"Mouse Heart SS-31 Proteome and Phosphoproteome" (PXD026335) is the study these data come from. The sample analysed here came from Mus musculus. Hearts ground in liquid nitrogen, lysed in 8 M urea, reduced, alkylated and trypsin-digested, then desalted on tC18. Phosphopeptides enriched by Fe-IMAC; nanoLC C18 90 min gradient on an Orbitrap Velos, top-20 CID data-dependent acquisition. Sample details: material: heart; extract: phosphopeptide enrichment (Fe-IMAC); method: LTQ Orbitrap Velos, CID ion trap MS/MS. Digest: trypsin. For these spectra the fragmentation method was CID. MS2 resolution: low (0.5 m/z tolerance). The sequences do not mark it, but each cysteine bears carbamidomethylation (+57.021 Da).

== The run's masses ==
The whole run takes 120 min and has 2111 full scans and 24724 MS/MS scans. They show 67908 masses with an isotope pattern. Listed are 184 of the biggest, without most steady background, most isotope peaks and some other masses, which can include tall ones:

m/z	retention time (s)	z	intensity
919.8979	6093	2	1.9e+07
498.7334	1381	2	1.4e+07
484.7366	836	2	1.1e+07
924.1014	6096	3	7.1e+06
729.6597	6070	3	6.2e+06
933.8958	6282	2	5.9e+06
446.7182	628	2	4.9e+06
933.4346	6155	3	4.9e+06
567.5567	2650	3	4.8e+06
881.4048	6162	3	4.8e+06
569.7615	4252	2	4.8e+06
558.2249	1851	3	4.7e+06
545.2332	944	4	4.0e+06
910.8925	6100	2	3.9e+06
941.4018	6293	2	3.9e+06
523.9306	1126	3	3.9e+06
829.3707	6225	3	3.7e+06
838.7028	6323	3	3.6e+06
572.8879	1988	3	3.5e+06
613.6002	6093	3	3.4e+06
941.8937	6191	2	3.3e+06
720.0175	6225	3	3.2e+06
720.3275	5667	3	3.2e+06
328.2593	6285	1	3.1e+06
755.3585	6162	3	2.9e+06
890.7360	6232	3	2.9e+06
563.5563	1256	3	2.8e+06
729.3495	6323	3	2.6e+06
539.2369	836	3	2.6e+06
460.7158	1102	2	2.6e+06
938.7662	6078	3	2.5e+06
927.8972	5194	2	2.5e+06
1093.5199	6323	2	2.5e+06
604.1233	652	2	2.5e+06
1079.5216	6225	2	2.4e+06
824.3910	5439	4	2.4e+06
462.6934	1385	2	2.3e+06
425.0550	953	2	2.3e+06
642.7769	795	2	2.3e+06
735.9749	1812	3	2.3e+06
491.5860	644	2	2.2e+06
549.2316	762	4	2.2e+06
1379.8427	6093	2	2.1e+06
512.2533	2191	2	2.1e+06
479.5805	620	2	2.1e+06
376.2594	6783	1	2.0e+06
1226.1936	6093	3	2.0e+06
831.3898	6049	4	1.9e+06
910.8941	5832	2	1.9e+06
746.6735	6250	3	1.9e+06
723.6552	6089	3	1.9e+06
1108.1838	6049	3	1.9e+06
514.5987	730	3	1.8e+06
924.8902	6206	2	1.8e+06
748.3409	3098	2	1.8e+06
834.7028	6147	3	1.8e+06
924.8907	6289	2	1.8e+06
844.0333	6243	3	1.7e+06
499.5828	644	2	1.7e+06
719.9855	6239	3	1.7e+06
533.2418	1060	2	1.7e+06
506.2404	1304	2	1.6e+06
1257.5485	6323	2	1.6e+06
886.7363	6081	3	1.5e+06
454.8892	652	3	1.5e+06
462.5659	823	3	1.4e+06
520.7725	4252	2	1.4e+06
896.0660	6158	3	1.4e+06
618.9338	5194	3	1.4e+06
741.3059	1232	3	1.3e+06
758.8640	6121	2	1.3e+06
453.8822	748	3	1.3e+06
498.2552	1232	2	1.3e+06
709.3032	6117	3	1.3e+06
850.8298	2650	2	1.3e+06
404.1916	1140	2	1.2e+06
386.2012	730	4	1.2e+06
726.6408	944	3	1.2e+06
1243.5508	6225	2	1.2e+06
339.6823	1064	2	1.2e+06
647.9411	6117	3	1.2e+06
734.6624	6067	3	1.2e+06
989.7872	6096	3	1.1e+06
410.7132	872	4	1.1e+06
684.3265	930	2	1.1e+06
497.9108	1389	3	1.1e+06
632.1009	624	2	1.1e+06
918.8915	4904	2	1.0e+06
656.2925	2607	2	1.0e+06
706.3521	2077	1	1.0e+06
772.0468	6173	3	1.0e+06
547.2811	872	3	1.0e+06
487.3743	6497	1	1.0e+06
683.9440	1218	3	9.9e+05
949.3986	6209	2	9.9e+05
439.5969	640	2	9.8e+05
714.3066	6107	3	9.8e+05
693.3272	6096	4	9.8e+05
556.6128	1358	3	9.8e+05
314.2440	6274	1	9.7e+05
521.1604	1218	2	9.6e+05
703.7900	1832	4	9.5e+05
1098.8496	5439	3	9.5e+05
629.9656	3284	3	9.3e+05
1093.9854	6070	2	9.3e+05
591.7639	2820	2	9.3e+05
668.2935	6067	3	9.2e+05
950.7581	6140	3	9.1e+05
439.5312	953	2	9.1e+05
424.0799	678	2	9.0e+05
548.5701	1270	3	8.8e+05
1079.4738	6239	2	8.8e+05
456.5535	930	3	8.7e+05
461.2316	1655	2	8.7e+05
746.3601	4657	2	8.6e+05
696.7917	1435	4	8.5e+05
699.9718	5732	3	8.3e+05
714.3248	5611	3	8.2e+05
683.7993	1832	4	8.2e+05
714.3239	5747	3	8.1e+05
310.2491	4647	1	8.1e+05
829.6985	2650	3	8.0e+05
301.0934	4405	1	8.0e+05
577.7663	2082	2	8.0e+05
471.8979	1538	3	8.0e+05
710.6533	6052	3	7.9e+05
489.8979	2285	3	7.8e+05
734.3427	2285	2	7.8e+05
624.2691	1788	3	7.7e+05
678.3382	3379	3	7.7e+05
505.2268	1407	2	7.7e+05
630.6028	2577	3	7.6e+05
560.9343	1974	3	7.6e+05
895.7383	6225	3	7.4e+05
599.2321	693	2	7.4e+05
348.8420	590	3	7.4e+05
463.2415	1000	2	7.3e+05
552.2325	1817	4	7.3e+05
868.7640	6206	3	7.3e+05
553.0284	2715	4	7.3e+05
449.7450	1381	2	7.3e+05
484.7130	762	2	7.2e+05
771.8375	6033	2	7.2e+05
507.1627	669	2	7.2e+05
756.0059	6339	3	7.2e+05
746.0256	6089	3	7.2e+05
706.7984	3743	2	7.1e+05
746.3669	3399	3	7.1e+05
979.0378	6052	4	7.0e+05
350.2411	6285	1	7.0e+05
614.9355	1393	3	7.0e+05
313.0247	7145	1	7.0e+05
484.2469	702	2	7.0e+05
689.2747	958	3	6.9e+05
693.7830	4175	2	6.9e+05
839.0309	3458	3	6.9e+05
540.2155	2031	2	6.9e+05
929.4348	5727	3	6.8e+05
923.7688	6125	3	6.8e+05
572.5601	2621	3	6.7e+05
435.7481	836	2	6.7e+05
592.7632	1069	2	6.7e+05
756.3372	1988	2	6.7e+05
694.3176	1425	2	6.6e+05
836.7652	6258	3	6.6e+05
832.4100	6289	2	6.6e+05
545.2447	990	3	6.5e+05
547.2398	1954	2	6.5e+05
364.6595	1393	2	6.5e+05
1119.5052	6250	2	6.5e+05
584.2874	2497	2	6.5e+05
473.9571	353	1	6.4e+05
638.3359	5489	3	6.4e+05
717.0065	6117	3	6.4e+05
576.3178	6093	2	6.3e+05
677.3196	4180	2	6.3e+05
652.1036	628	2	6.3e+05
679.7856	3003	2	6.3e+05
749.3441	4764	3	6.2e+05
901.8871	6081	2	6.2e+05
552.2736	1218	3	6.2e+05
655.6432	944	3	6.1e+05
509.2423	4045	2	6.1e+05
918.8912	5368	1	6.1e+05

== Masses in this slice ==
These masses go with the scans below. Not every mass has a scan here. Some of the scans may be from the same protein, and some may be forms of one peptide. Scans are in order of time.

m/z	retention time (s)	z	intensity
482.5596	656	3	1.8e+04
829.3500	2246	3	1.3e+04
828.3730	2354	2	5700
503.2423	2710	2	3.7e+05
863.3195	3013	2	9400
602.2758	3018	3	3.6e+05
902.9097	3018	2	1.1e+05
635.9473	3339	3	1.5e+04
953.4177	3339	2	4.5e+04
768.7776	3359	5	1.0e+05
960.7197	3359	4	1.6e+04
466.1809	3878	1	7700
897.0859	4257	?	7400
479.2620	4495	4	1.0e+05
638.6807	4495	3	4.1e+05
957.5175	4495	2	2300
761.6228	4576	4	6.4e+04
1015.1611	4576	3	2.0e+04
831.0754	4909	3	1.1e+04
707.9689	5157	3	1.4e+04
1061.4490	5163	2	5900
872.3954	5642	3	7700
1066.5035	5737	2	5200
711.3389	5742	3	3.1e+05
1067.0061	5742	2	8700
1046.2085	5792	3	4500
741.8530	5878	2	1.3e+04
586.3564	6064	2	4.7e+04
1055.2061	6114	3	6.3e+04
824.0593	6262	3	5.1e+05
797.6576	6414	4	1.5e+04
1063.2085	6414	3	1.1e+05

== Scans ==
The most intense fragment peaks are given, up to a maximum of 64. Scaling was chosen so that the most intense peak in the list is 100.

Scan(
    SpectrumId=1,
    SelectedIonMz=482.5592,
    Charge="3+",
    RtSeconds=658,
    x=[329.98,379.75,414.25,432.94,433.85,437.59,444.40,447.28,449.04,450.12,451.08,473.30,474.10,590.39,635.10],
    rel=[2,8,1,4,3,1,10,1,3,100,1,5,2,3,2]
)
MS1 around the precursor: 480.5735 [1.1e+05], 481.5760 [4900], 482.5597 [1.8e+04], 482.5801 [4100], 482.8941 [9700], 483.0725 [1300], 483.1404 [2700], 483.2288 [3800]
Best match: RLNHS(ph)PPQSSSR
Certainty: 50%
From: RNA-binding protein 26 (Rbm26, Q6NZN0), if the peptide is right
Annotated peaks:
450.12  prec-H3PO4 3+
379.75  y7 2+
432.94  b7-H2O 2+
590.39  b5-H3PO4

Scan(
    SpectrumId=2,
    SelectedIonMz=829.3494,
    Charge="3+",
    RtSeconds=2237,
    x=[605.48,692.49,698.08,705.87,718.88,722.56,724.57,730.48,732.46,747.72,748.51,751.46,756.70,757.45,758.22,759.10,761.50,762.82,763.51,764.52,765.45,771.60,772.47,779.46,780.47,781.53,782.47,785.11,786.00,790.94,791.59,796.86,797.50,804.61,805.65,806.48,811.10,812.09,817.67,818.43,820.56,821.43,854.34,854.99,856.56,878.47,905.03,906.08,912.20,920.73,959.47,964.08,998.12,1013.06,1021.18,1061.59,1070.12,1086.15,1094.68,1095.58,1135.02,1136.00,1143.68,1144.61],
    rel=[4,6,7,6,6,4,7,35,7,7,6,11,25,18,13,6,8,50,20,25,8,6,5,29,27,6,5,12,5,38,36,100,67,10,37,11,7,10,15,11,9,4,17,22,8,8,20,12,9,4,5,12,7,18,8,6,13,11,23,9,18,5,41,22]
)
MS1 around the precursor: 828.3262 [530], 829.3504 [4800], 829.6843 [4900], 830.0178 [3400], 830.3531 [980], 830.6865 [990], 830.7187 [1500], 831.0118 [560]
Best match: TVFNSETPS(ph)RQNS(ph)VSSNTSQR
Certainty: 15%
Other possibilities: TVFNSET(ph)PSRQNS(ph)VSSNTSQR - 15%; TVFNSETPSRQNS(ph)VSS(ph)NTSQR - 10%; TVFNSETPSRQNS(ph)VS(ph)SNTSQR - 10%
Same sequence; the site is what is uncertain.
From: Target of Myb1 membrane trafficking protein (Tom1, O88746), if the peptide is right
Annotated peaks for the leading candidate:
796.86  prec-H3PO4 3+
762.82  y19 3+
1143.68  y19 2+
779.46  y7 or b7
1094.68  y19-H3PO4 2+
905.03  y15 2+
1013.06  y17 2+
854.34  y14 2+ or b14 2+
1070.12  y18 2+
964.08  y17-H3PO4 2+
878.47  y8
1021.18  y18-H3PO4 2+
692.49  y6
722.56  y12 2+
605.48  y5

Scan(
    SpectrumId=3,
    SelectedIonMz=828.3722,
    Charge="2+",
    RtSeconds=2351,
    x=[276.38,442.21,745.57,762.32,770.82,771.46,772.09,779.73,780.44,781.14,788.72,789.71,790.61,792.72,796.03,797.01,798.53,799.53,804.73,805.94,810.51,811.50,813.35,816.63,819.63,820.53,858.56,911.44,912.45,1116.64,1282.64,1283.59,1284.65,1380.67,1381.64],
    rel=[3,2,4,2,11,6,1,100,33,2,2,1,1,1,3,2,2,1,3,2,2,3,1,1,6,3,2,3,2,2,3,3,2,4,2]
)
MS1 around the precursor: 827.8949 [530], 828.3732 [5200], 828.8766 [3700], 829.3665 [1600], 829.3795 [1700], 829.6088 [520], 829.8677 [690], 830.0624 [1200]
Best match: RSES(ph)SGNLPSVADTR
Certainty: 70%
Other possibilities: RS(ph)ESSGNLPSVADTR - 10%; RSESS(ph)GNLPSVADTR - 10%
Same sequence; the site is what is uncertain.
From: A-kinase anchor protein 1, mitochondrial (Akap1, O08715)
Annotated peaks for the leading candidate:
779.73  prec-H3PO4 2+
780.44  b7-H2O
819.63  prec-H2O 2+
1380.67  b13
745.57  y7
1282.64  b13-H3PO4
276.38  y2
911.44  b8
1381.64  b13 isotope
442.21  b4-H3PO4
912.45  b8 isotope

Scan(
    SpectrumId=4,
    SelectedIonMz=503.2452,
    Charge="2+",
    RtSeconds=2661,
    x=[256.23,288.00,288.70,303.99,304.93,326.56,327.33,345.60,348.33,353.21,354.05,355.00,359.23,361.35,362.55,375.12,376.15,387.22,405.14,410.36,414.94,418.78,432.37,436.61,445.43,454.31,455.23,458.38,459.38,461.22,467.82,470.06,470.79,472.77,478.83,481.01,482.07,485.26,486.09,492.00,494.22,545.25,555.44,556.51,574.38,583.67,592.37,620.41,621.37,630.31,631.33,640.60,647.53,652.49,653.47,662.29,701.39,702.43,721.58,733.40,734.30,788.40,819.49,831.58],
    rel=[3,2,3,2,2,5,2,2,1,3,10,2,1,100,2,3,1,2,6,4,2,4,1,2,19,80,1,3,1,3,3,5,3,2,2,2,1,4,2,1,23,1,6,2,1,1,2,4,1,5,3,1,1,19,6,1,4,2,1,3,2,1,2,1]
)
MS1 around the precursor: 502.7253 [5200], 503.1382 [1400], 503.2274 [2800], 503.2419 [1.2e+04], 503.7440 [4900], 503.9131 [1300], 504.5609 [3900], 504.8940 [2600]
Best match: not identified

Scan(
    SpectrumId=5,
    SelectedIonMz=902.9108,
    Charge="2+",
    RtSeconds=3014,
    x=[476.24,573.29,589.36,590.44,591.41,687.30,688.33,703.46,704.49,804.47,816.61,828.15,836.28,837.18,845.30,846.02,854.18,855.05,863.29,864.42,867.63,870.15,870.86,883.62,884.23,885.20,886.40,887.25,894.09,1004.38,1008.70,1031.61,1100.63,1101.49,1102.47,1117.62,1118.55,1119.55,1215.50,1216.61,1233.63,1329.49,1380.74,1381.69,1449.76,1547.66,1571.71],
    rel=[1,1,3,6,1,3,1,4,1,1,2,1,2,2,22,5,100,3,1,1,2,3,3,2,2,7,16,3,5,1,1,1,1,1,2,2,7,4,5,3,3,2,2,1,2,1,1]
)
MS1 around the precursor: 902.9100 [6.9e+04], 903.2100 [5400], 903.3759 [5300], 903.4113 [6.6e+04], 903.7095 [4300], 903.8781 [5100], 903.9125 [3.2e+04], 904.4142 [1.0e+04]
Best match: KES(ph)FDSQSLINNQSK
Certainty: 99%
From: Sorbin and SH3 domain containing 2 (Sorbs2, D3Z0N2)
Annotated peaks:
854.18  prec-H3PO4 2+
886.40  y8-NH3
1118.55  y10
590.44  y5
894.09  prec-H2O 2+
1215.50  b10
1119.55  y10 isotope
703.46  y6
887.25  y8-NH3 isotope
687.30  b5
1233.63  y11
589.36  b5-H3PO4
1380.74  y12
1102.47  b9
1117.62  b10-H3PO4
1449.76  y13-H3PO4
1381.69  y12 isotope
704.49  y6 isotope
1571.71  b13
591.41  y5 isotope
688.33  b5 isotope
804.47  b7-H3PO4

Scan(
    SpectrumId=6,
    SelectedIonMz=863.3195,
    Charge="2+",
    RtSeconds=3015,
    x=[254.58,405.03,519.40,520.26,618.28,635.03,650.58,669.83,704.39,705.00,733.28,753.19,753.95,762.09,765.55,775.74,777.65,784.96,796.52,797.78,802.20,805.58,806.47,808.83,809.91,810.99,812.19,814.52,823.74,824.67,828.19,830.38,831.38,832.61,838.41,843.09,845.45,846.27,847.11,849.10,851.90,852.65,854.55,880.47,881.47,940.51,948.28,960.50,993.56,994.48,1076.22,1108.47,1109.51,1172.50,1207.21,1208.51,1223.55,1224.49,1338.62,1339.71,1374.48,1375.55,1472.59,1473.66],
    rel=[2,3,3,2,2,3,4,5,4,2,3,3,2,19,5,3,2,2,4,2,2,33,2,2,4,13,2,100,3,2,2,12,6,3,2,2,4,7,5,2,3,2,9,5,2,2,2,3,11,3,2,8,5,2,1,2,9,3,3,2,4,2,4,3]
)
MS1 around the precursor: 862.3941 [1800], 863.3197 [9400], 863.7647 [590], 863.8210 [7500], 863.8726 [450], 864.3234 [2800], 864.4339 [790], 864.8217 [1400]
Best match: RPPPAMDDLDDDS(ph)DS
Certainty: 99%
From: Prostaglandin E synthase 3 like (Ptges3l, A2A4P5)
Annotated peaks:
814.52  prec-H3PO4 2+
762.09  b14-H3PO4 2+
810.99  b14 2+
993.56  b9
854.55  prec-H2O 2+
1223.55  b11
1108.47  b10
846.27  y7
765.55  b7
880.47  b8
847.11  y7 isotope
1472.59  y13
650.58  b6
704.39  b13-H3PO4 2+
1374.48  y13-H3PO4
994.48  b9 isotope
1224.49  b11 isotope
1338.62  b12
733.28  y6
405.03  y4-H3PO4
1473.66  y13 isotope
519.40  b5
1076.22  y9
1339.71  b12 isotope
881.47  b8 isotope
618.28  y5
520.26  y5-H3PO4

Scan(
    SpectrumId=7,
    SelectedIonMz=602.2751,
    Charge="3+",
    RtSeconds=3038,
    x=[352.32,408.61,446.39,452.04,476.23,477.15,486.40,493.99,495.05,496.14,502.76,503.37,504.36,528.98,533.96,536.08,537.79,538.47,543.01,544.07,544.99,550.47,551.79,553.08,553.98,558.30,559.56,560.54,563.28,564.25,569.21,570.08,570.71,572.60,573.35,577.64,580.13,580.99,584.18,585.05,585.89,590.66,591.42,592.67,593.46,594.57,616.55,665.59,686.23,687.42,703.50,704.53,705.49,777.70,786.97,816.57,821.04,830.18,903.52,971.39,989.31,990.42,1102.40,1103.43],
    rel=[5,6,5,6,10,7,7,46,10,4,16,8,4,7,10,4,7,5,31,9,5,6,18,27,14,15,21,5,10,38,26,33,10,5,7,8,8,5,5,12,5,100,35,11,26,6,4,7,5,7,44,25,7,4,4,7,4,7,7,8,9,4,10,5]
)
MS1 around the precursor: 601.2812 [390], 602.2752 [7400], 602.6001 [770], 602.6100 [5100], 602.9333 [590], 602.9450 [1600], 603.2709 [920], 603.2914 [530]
Best match: KESFDS(ph)QSLINNQSK
Certainty: 50%
Other possibilities: KES(ph)FDSQSLINNQSK - 45%
Same sequence; the site is what is uncertain.
From: Sorbin and SH3 domain containing 2 (Sorbs2, D3Z0N2)
Annotated peaks for the leading candidate:
590.66  y5 or y10-H2O 2+
703.50  y6
570.08  prec-H3PO4 3+
543.01  b9-H2O 2+
704.53  y6 isotope
559.56  b10-H3PO4 2+
551.79  b9 2+
502.76  b9-H3PO4 2+
476.23  y4
1102.40  b9
989.31  b8
573.35  y5-NH3
816.57  y7
903.52  y8
446.39  b8-H3PO4 2+
1103.43  b9 isotope
990.42  b8 isotope
616.55  b11-H3PO4 2+

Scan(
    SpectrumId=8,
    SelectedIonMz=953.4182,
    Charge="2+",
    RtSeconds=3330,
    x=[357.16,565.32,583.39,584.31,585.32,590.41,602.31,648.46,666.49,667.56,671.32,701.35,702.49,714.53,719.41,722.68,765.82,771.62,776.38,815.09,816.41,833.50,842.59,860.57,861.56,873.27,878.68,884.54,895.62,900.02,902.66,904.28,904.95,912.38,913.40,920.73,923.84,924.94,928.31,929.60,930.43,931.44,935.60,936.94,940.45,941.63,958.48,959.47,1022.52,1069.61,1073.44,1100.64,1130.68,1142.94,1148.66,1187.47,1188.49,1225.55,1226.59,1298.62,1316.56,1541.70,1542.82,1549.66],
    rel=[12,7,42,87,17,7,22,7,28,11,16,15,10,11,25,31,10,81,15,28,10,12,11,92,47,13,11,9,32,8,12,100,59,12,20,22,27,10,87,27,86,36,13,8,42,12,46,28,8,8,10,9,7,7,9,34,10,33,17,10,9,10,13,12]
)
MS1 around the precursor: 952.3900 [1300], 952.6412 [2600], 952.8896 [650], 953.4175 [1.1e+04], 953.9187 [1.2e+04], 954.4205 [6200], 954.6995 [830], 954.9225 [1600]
Best match: GGYSPQEGGDPPT(ph)PEPLK
Certainty: 99%
From: Caveolae-associated protein 4 (Cavin4, A2AMM0)
Annotated peaks:
904.28  prec-H3PO4 2+
860.57  y8-H3PO4
930.43  b10-H2O
771.62  y14 2+
958.48  y8
583.39  y5
931.44  b10-H2O isotope
1187.47  y11
1225.55  b13-H3PO4
722.68  y14-H3PO4 2+ or y13 2+
666.49  y6-H3PO4
959.47  y8 isotope
815.09  y15 2+
719.41  b7
1226.59  b13-H3PO4 isotope
776.38  b8
701.35  b7-H2O
357.16  y3
1549.66  b15
833.50  b9
667.56  y6-H3PO4 isotope
1541.70  y14
1073.44  y9
816.41  b9-NH3
1298.62  y12-H2O
1188.49  y11 isotope
1316.56  y12
590.41  b6
565.32  y5-H2O
1130.68  y10

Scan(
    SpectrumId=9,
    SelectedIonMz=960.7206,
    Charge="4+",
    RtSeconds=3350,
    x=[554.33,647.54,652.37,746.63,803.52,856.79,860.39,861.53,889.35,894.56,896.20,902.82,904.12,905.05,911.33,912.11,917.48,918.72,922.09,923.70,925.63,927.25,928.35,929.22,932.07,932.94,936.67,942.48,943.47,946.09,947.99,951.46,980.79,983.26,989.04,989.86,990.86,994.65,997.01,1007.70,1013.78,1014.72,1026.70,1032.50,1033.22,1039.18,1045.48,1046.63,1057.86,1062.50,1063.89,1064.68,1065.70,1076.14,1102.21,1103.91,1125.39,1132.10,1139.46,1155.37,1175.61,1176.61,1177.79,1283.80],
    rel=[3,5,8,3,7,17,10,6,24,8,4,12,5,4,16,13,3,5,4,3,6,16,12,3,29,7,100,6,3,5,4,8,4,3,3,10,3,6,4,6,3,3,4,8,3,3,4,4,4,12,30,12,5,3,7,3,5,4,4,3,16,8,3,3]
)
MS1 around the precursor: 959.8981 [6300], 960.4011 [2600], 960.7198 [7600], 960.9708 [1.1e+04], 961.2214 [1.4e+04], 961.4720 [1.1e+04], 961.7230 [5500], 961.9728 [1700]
Best match: KGS(ph)LADGPEENKEQAEVAGVKPNHVLTTGGVQADASR
Certainty: 90%
From: Myosin light chain kinase 3 (Mylk3, Q3UIZ8)
Annotated peaks:
936.67  prec-H3PO4 4+
1063.89  y31 3+
932.07  b17 2+
889.35  b25 3+
927.25  b26 3+
1175.61  y12
1062.50  y11
989.86  y20 2+
860.39  y9
1032.50  b30 3+
1176.61  y12 isotope
652.37  b6
803.52  y8
925.63  y18 2+
861.53  y9 isotope
918.72  b18-H3PO4 2+
554.33  b6-H3PO4

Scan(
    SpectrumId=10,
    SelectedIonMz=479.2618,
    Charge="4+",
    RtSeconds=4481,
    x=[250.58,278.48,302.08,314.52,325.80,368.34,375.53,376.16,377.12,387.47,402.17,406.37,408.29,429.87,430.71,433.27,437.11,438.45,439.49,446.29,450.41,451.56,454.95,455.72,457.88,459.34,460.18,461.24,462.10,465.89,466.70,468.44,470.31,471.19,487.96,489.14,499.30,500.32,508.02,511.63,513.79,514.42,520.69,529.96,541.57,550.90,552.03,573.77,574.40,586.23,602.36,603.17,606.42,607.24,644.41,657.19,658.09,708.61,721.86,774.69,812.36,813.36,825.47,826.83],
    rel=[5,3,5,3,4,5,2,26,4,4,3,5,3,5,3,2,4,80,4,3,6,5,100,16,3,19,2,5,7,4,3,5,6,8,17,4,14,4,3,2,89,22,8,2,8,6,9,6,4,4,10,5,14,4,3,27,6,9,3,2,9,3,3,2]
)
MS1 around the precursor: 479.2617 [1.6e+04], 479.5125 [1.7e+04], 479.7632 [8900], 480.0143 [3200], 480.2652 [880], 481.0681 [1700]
Best match: PPT(ph)PEPLKVTFKPQVR
Certainty: 99%
From: Caveolae-associated protein 4 (Cavin4, A2AMM0)
Annotated peaks:
454.95  prec-H3PO4 4+
513.79  y13 3+
438.45  y11 3+ or y7 2+
657.19  y11 2+
376.16  b3
487.96  y8 2+
499.30  y4
606.42  y15 3+
602.36  b5
708.61  b12 2+
812.36  b7
552.03  y9 2+
471.19  b9-H3PO4 2+ or b8 2+
603.17  b5 isotope
500.32  y4 isotope
377.12  b3 isotope
402.17  y3
813.36  b7 isotope

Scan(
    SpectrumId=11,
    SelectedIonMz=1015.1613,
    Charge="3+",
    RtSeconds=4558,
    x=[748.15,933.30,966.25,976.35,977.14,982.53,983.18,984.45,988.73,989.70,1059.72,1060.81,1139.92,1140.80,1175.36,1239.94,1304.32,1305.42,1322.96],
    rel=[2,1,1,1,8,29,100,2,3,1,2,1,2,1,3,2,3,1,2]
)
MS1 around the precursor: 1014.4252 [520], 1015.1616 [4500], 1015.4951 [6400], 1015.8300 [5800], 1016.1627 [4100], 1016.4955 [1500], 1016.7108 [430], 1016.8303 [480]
Best match: RLS(ph)EEACPGVLSVAPTVTQPPGREEQR
Certainty: 90%
From: A-kinase anchor protein 1, mitochondrial (Akap1, O08715)
Annotated peaks:
1304.32  y24 2+
1175.36  y22 2+
1059.72  y20 2+

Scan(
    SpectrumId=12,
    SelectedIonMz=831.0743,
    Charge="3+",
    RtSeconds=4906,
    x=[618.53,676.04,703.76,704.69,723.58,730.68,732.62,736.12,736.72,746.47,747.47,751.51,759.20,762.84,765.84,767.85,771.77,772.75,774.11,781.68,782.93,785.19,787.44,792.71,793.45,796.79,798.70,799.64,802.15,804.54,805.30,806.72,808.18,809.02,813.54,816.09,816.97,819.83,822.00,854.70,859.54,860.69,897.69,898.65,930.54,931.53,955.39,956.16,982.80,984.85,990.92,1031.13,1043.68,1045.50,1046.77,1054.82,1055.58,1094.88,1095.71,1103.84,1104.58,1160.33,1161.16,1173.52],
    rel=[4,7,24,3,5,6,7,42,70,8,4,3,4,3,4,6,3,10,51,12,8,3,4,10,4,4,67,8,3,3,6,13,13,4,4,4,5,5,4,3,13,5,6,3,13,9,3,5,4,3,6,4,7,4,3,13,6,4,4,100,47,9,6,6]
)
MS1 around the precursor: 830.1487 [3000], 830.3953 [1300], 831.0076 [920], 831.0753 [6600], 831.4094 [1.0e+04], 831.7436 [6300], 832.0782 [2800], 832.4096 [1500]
Best match: ATLPEADGERQS(ph)ILAIQNEVEK
Certainty: 99%
From: Alpha-actinin-2 (Actn2, Q9JI91)
Annotated peaks:
1103.84  y19 2+
798.70  prec-H3PO4 3+
774.11  y20 3+
736.12  y19 3+
703.76  y18 3+ or y19-H3PO4 3+
930.54  y8
808.18  b15-H2O 2+
1054.82  y19-H3PO4 2+ or y18 2+
859.54  y7
781.68  b14 2+
1160.33  y20 2+
931.53  y8 isotope
746.47  y6
732.62  b14-H3PO4 2+
1043.68  y9
676.04  b13-H3PO4 2+
860.69  y7 isotope
618.53  y5
747.47  y6 isotope

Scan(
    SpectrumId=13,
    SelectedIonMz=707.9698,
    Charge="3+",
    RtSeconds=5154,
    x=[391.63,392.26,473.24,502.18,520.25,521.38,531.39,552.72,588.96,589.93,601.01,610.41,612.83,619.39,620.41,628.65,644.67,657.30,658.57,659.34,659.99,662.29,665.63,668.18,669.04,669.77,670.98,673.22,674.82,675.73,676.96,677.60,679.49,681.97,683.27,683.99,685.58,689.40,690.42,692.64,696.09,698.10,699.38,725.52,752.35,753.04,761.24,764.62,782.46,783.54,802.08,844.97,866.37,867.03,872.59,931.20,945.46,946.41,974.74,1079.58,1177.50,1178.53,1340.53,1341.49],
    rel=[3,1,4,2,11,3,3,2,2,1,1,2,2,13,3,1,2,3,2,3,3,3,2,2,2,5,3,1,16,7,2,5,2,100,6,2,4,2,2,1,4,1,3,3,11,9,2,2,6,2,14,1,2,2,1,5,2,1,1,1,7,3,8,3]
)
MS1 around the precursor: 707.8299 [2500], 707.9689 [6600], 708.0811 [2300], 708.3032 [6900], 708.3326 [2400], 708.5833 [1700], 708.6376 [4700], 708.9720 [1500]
Best match: PPIELS(ph)SDEEYYVEESR
Certainty: 55%
Other possibilities: PPIELSS(ph)DEEYYVEESR - 35%
Same sequence; the site is what is uncertain.
From: Caveolae-associated protein 4 (Cavin4, A2AMM0)
Annotated peaks for the leading candidate:
802.08  b13 2+
619.39  y5 or b6-H3PO4
520.25  y4
752.35  b12 2+
753.04  b13-H3PO4 2+
1340.53  b11
1177.50  b10
782.46  y6
473.24  y7 2+
1341.49  b11 isotope
1178.53  b10 isotope
521.38  y4 isotope
699.38  b6-H2O
659.99  y10 2+
866.37  b14 2+
689.40  a6
945.46  y7
783.54  y6 isotope
1079.58  b10-H3PO4
946.41  y7 isotope

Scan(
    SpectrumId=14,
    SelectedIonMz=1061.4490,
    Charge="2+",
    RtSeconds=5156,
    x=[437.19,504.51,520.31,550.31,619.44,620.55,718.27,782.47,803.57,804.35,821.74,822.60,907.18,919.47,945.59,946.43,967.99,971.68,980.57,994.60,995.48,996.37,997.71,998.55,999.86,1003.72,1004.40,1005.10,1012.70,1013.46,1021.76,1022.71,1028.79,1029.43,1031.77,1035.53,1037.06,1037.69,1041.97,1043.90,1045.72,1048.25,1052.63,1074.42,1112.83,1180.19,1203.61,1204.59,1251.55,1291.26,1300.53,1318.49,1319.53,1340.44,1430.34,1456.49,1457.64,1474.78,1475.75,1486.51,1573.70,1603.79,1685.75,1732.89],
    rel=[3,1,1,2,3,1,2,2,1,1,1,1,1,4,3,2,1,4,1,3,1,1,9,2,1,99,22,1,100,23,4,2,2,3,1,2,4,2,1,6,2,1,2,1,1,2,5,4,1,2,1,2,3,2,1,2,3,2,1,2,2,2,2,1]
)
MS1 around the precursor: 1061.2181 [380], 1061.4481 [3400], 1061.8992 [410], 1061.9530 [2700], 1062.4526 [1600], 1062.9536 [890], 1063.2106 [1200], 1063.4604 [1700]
Best match: PPIELS(ph)SDEEYYVEESR
Certainty: 50%
Other possibilities: PPIELSS(ph)DEEYYVEESR - 50%
Same sequence; the site is what is uncertain.
From: Caveolae-associated protein 4 (Cavin4, A2AMM0)
Annotated peaks for the leading candidate:
1012.70  prec-H3PO4 2+
1004.40  y16-H2O 2+ or y16-NH3 2+
1203.61  y9
919.47  b8
1204.59  y9 isotope
945.59  y7
437.19  b4
1052.63  prec-H2O 2+
1685.75  y13
1318.49  y10
946.43  y7 isotope

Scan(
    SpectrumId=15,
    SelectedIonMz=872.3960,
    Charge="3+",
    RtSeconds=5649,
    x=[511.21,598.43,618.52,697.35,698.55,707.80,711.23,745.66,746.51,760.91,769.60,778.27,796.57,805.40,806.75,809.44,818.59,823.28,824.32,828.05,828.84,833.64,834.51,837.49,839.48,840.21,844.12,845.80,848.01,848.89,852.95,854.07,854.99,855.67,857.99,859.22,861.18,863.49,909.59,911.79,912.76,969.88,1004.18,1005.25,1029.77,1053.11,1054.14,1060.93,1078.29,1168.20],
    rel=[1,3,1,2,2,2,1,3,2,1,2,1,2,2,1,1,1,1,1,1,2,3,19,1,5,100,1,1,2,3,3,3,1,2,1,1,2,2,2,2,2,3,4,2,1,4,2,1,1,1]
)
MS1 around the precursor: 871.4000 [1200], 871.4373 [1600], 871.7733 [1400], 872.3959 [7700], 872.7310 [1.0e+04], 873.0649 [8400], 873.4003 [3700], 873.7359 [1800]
Best match: (pyro)-QGDNIS(ph)DDEDEVRVALVVHSGAAR
Certainty: 99%
From: Syntaxin-4 (Stx4, P70452)
Annotated peaks:
840.21  prec-H3PO4 3+
1053.11  y19 2+
1004.18  y19-H3PO4 2+
745.66  y21-H3PO4 3+
969.88  y18 2+
854.07  b15 2+
598.43  y6
909.59  y9

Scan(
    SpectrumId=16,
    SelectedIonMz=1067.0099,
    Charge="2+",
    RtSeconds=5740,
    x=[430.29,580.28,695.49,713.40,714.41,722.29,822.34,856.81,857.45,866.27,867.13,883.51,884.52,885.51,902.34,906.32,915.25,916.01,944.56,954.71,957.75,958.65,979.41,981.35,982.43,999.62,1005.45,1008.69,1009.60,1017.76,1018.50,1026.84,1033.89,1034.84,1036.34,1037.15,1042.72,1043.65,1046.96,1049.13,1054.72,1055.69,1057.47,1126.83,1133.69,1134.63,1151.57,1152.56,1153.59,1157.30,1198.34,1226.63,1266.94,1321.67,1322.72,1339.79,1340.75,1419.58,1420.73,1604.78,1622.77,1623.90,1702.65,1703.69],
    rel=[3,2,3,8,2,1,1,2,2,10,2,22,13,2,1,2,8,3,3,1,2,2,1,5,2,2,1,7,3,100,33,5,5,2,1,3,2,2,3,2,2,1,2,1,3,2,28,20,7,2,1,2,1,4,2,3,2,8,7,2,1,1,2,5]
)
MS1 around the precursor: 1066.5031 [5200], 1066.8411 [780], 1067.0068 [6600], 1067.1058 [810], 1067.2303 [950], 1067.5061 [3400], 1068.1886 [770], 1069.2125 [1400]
Best match: FGVPAEGRS(ph)PPPFPGEPWK with an M+1 precursor
Certainty: 90%
From: Heat shock protein beta-8 (Hspb8, Q9JK92)
Annotated peaks:
1017.76  prec-H3PO4 2+
1151.57  y10
883.51  b9-H3PO4
1152.56  y10 isotope
884.52  b9-H3PO4 isotope
866.27  y15 2+ or y16-H3PO4 2+
1419.58  b13
713.40  y6
1420.73  b13 isotope
981.35  b9
1321.67  b13-H3PO4
430.29  y3
1133.69  y10-H2O
1057.47  prec-H2O 2+
1702.65  b16
714.41  y6 isotope
982.43  b9 isotope
1604.78  b16-H3PO4
1322.72  b13-H3PO4 isotope

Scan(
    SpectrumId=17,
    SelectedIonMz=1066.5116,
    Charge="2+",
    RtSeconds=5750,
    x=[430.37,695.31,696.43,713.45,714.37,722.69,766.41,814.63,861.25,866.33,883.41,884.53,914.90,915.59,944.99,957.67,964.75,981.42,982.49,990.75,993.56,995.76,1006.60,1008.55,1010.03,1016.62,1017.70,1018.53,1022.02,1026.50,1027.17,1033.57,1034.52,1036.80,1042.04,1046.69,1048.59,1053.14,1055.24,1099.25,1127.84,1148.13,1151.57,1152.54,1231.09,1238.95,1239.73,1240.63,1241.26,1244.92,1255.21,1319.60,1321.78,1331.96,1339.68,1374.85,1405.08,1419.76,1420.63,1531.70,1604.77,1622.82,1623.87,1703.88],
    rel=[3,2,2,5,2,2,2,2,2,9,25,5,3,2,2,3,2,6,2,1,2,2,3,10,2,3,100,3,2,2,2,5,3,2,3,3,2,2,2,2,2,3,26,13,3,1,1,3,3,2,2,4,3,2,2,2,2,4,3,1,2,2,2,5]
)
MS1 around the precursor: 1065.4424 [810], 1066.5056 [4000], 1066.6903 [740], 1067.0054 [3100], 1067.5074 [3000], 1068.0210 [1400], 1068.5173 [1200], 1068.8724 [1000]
Best match: FGVPAEGRS(ph)PPPFPGEPWK
Certainty: 90%
From: Heat shock protein beta-8 (Hspb8, Q9JK92)
Annotated peaks:
1017.70  prec-H3PO4 2+
1151.57  y10
883.41  b9-H3PO4
1152.54  y10 isotope
866.33  y16-H3PO4 2+ or y15 2+
981.42  b9
713.45  y6
884.53  b9-H3PO4 isotope
1419.76  b13
430.37  y3
957.67  y8
1321.78  b13-H3PO4
1420.63  b13 isotope
1036.80  y9-H2O
714.37  y6 isotope
982.49  b9 isotope
1604.77  b16-H3PO4

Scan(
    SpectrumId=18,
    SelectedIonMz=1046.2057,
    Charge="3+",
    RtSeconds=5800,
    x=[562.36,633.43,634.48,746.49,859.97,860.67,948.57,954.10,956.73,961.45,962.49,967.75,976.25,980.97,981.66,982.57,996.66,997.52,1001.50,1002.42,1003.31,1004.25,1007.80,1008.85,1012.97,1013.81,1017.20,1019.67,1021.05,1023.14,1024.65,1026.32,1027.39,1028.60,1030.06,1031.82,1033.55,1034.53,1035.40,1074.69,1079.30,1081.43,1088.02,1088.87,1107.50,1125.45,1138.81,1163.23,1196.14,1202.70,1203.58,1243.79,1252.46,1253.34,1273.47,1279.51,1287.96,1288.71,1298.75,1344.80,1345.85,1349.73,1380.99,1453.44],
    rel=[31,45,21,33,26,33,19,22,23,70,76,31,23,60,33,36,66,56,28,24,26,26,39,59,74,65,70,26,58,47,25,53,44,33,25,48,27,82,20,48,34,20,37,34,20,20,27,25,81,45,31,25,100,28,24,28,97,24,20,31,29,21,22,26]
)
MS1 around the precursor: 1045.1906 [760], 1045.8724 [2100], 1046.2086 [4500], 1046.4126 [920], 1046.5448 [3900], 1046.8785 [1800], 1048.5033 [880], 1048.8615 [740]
Best match: LDKFAAEHTIFASNTSSLQITNIANATTR with an M+1 precursor
Certainty: 60%
Other possibilities: LDKFAAEHTIFASNTSSLQ(deam)ITNIANATTR - 10%; LDKFAAEHTIFASN(deam)TSSLQITNIANATTR - 10%
From: Hydroxyacyl-coenzyme A dehydrogenase, mitochondrial (Hadh, Q61425), if the peptide is right
Annotated peaks for the leading candidate:
1252.46  b23 2+
1287.96  b24 2+
961.45  y9
1074.69  y10
1031.82  b19 2+
633.43  y6
1202.70  y11
1088.02  b20 2+
746.49  y7
860.67  y8
967.75  b18 2+
1344.80  b12 or b25 2+
562.36  y5
1203.58  y11 isotope
1138.81  b21 2+
634.48  y6 isotope
1298.75  y12-NH3

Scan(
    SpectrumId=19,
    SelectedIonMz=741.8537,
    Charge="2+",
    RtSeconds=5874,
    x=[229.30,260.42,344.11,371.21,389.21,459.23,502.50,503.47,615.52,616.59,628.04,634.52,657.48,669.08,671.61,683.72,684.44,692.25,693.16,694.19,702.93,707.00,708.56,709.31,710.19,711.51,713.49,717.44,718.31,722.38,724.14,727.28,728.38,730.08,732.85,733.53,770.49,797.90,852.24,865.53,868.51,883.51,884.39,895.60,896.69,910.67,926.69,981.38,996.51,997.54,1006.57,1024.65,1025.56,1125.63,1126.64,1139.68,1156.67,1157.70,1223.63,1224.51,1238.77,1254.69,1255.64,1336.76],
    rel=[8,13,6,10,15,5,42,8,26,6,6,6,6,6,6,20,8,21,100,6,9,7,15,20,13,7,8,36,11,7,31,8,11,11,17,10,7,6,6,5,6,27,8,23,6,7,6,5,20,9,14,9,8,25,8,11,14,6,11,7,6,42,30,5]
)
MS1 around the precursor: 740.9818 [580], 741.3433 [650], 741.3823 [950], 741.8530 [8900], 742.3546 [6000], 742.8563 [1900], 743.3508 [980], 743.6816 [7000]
Best match: VEDDES(ph)LLLELK
Certainty: 99%
From: Caveolae-associated protein 4 (Cavin4, A2AMM0)
Annotated peaks:
693.16  prec-H3PO4 2+
502.50  y4
1254.69  y10
1255.64  y10 isotope
883.51  b8-H3PO4
615.52  y5
1125.63  b10-H3PO4
895.60  y7
996.51  b9-H3PO4
732.85  prec-H2O 2+
389.21  y3
1006.57  y8-H2O
1156.67  y10-H3PO4
260.42  y2
1139.68  y9
1223.63  b10
997.54  b9-H3PO4 isotope
1024.65  y8
503.47  y4 isotope
1126.64  b10-H3PO4 isotope
727.28  a6
884.39  b8-H3PO4 isotope
229.30  b2
770.49  b7-H3PO4
1224.51  b10 isotope
711.51  y6-NH3
616.59  y5 isotope
1157.70  y10-H3PO4 isotope
926.69  y8-H3PO4
657.48  b6-H3PO4
628.04  y10 2+
344.11  b3
1238.77  b11-H3PO4
868.51  b7
896.69  y7 isotope
459.23  b4
1336.76  b11
981.38  b8

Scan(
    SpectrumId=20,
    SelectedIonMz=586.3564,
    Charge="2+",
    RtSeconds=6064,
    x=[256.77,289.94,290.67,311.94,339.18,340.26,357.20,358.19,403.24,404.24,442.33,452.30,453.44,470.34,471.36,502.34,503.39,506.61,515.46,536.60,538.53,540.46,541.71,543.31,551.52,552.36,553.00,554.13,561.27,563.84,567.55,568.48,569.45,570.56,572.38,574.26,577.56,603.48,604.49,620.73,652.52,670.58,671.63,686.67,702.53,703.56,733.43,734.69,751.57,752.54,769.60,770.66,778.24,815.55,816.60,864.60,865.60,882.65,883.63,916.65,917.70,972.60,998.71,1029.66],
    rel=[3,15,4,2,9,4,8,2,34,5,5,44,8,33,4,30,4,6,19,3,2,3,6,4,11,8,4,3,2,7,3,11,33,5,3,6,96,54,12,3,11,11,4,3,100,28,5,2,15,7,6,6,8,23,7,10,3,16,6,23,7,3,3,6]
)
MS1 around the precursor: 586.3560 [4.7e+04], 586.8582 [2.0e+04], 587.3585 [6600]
Best match: AALTIVTVLDR
Certainty: 99%
From: Caveolae-associated protein 4 (Cavin4, A2AMM0)
Annotated peaks:
702.53  y6
577.56  prec-H2O 2+
603.48  y5
452.30  b5-H2O
403.24  y3
470.34  b5
569.45  b6
502.34  y4
703.56  y6 isotope
815.55  y7
916.65  y8
515.46  y9 2+
882.65  b9
751.57  b8-H2O
604.49  y5 isotope
652.52  b7-H2O
670.58  b7
864.60  b9-H2O
339.18  b4-H2O
357.20  b4
453.44  b5-H2O isotope
816.60  y7 isotope
917.70  y8 isotope
752.54  b8-H2O isotope
883.63  b9 isotope
769.60  b8
1029.66  y9
442.33  a5
404.24  y3 isotope
570.56  b6 isotope
503.39  y4 isotope
471.36  b5 isotope
671.63  b7 isotope
865.60  b9-H2O isotope
358.19  b4 isotope

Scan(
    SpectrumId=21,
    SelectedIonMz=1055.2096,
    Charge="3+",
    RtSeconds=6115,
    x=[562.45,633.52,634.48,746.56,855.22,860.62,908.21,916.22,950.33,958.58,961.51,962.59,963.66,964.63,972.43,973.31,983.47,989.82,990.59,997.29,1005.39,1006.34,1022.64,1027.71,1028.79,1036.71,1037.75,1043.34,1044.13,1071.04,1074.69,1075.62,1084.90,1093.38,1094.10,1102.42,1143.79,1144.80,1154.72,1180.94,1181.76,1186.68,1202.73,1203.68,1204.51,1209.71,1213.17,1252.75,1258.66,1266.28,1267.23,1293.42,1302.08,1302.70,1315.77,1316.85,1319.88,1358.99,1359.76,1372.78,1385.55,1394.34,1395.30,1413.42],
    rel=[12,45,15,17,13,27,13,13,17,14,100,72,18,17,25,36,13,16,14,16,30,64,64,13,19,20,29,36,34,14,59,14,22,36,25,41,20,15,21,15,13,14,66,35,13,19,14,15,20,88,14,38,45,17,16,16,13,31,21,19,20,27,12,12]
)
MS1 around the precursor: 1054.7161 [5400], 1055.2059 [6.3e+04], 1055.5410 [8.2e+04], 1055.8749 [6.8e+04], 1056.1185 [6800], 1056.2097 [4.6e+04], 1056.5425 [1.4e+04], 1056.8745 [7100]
Best match: (fo)-LDKFAAEHTIFASNTSSLQITNIANATTR
Certainty: 60%
Other possibilities: LDK(fo)FAAEHTIFASNTSSLQITNIANATTR - 5%
Same sequence; the site is what is uncertain.
From: Hydroxyacyl-coenzyme A dehydrogenase, mitochondrial (Hadh, Q61425), if the peptide is right
Annotated peaks for the leading candidate:
961.51  y9
1266.28  b23 2+
962.59  y9 isotope
1202.73  y11
1074.69  y10
633.52  y6
1302.08  b24 2+
1102.42  b20 2+
1093.38  b20-H2O 2+
1203.68  y11 isotope
1358.99  b25 2+
860.62  y8
1394.34  b26 2+
1154.72  b10
1143.79  b21-H2O 2+
1209.71  b22 2+
1372.78  b12
746.56  y7
1315.77  y12
634.48  y6 isotope
1075.62  y10 isotope
916.22  b17-H2O 2+
562.45  y5

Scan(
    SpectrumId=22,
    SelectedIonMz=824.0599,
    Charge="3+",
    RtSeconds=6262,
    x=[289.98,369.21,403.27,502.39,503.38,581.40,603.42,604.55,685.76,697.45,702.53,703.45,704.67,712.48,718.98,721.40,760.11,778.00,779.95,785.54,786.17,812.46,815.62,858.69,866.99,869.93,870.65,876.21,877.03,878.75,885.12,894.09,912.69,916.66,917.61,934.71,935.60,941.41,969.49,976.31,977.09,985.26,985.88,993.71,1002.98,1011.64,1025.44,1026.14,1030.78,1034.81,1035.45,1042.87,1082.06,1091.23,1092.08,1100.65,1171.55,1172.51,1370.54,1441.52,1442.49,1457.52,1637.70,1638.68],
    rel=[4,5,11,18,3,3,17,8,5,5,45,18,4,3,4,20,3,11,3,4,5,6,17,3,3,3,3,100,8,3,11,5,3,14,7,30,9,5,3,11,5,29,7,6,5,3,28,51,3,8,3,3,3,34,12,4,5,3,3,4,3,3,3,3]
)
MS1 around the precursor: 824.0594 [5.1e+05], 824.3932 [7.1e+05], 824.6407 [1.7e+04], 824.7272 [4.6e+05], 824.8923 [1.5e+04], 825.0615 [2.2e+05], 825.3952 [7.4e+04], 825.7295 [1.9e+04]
Best match: LSSVT(ph)EDEDQDAALTIVTVLDR
Certainty: 45%
Other possibilities: LS(ph)SVTEDEDQDAALTIVTVLDR - 30%; LSS(ph)VTEDEDQDAALTIVTVLDR - 20%
Same sequence; the site is what is uncertain.
From: Caveolae-associated protein 4 (Cavin4, A2AMM0)
Annotated peaks for the leading candidate:
876.21  b16-H2O 2+
702.53  y6
1091.23  b20 2+
934.71  b17 2+
985.26  b18 2+
1025.44  b19-H2O 2+
721.40  b13 2+
502.39  y4
703.45  y6 isotope
603.42  y5
815.62  y7
916.66  y8
976.31  b18-H2O 2+
778.00  b14 2+
885.12  b16 2+
403.27  y3
604.55  y5 isotope
1034.81  b19 2+
917.61  y8 isotope
812.46  b7
993.71  y18-H3PO4 2+
685.76  b12 2+
941.41  b8
697.45  b6
369.21  b4-H2O
1100.65  y10
1441.52  b13
503.38  y4 isotope
1442.49  b13 isotope
1370.54  b12
712.48  b13-H2O 2+
1082.06  b20-H2O 2+
1011.64  y9-H2O

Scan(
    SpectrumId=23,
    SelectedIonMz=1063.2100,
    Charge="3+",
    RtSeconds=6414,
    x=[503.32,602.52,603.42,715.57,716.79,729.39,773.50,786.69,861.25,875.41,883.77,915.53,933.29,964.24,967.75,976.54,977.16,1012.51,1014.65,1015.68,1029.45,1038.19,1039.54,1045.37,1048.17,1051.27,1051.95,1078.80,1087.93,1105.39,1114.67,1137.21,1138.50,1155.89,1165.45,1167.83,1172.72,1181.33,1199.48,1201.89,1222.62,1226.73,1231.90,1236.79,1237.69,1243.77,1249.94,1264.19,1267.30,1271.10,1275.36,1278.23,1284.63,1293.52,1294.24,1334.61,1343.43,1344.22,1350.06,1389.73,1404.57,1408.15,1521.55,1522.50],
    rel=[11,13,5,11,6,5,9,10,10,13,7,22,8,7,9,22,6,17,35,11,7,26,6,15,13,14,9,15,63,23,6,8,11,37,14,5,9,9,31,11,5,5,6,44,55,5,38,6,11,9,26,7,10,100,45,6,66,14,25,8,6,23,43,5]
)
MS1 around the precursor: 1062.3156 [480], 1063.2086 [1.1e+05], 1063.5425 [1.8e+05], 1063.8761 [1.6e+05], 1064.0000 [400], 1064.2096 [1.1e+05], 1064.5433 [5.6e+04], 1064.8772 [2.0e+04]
Best match: (fo)-TLSCLSTSTDAASVVHSTDLVVEAIVENLK
Certainty: 85%
From: Hydroxyacyl-coenzyme A dehydrogenase, mitochondrial (Hadh, Q61425)
Annotated peaks:
1293.52  y25 2+ or b25 2+
1343.43  b26 2+
1087.93  b21 2+
1236.79  b12 or b24 2+
1521.55  b29 2+ or b15
1249.94  y24 2+
1155.89  y22 2+
1014.65  y9
1199.48  y23 2+
1038.19  b20 2+
1350.06  y26 2+
1408.15  b27 2+
1105.39  y21 2+
976.54  y18 2+
915.53  y8
1012.51  y19 2+
1078.80  b21-H2O 2+
1165.45  b11
602.52  y5
1015.68  y9 isotope
1201.89  b23 2+
503.32  y4
715.57  y6
786.69  y7
967.75  y18-H2O 2+
773.50  b7-H2O
933.29  y17 2+
1137.21  b22 2+
883.77  y16 2+
1404.57  b14-H2O
1226.73  y11

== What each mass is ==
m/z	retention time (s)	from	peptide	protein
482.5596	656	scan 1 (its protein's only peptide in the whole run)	RLNHS(ph)PPQSSSR (uncertain)	Rbm26, if the peptide is right (rests on one peptide)
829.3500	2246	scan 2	TVFNSETPS(ph)RQNS(ph)VSSNTSQR (only a guess)	Tom1, if the peptide is right
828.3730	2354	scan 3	RSES(ph)SGNLPSVADTR (site uncertain)	Akap1
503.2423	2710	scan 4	not assigned	-
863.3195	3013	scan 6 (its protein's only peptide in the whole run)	RPPPAMDDLDDDS(ph)DS	Ptges3l (rests on one peptide)
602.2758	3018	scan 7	KESFDS(ph)QSLINNQSK (site uncertain)	Sorbs2
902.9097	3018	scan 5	KES(ph)FDSQSLINNQSK	Sorbs2
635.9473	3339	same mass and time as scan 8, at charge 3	GGYSPQEGGDPPT(ph)PEPLK	Cavin4
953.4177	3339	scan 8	GGYSPQEGGDPPT(ph)PEPLK	Cavin4
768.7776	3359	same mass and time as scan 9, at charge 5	KGS(ph)LADGPEENKEQAEVAGVKPNHVLTTGGVQADASR	Mylk3
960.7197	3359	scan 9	KGS(ph)LADGPEENKEQAEVAGVKPNHVLTTGGVQADASR	Mylk3
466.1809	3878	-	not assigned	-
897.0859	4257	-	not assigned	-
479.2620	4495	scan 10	PPT(ph)PEPLKVTFKPQVR	Cavin4
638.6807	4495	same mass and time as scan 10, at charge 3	PPT(ph)PEPLKVTFKPQVR	Cavin4
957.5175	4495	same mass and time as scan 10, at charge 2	PPT(ph)PEPLKVTFKPQVR	Cavin4
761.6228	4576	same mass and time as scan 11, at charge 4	RLS(ph)EEACPGVLSVAPTVTQPPGREEQR	Akap1
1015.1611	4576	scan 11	RLS(ph)EEACPGVLSVAPTVTQPPGREEQR	Akap1
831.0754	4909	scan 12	ATLPEADGERQS(ph)ILAIQNEVEK	Actn2
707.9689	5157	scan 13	PPIELS(ph)SDEEYYVEESR (site uncertain)	Cavin4
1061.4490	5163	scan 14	PPIELS(ph)SDEEYYVEESR (site uncertain)	Cavin4
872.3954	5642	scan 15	(pyro)-QGDNIS(ph)DDEDEVRVALVVHSGAAR	Stx4
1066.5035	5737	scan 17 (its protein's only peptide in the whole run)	FGVPAEGRS(ph)PPPFPGEPWK	Hspb8 (rests on one peptide)
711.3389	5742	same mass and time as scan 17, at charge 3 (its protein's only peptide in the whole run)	FGVPAEGRS(ph)PPPFPGEPWK	Hspb8 (rests on one peptide)
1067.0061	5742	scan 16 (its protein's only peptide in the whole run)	FGVPAEGRS(ph)PPPFPGEPWK with an M+1 precursor	Hspb8 (rests on one peptide)
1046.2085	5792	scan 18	LDKFAAEHTIFASNTSSLQITNIANATTR with an M+1 precursor (uncertain)	Hadh, if the peptide is right
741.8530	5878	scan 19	VEDDES(ph)LLLELK	Cavin4
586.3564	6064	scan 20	AALTIVTVLDR	Cavin4
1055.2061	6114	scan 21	(fo)-LDKFAAEHTIFASNTSSLQITNIANATTR (uncertain)	Hadh, if the peptide is right
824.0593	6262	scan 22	LSSVT(ph)EDEDQDAALTIVTVLDR (site uncertain)	Cavin4
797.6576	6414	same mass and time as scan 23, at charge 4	(fo)-TLSCLSTSTDAASVVHSTDLVVEAIVENLK	Hadh
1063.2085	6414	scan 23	(fo)-TLSCLSTSTDAASVVHSTDLVVEAIVENLK	Hadh

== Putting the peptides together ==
- Scans 3 and 11: 2 peptides of A-kinase anchor protein 1, mitochondrial (Akap1, O08715). These scans cover residues 53-79 and 100-114 of its 857 residues.
- Scans 8, 10, 13, 14, 19, 20 and 22: 6 peptides of Caveolae-associated protein 4 (Cavin4, A2AMM0). These scans cover residues 18-39, 166-182 and 322-359 of its 362 residues.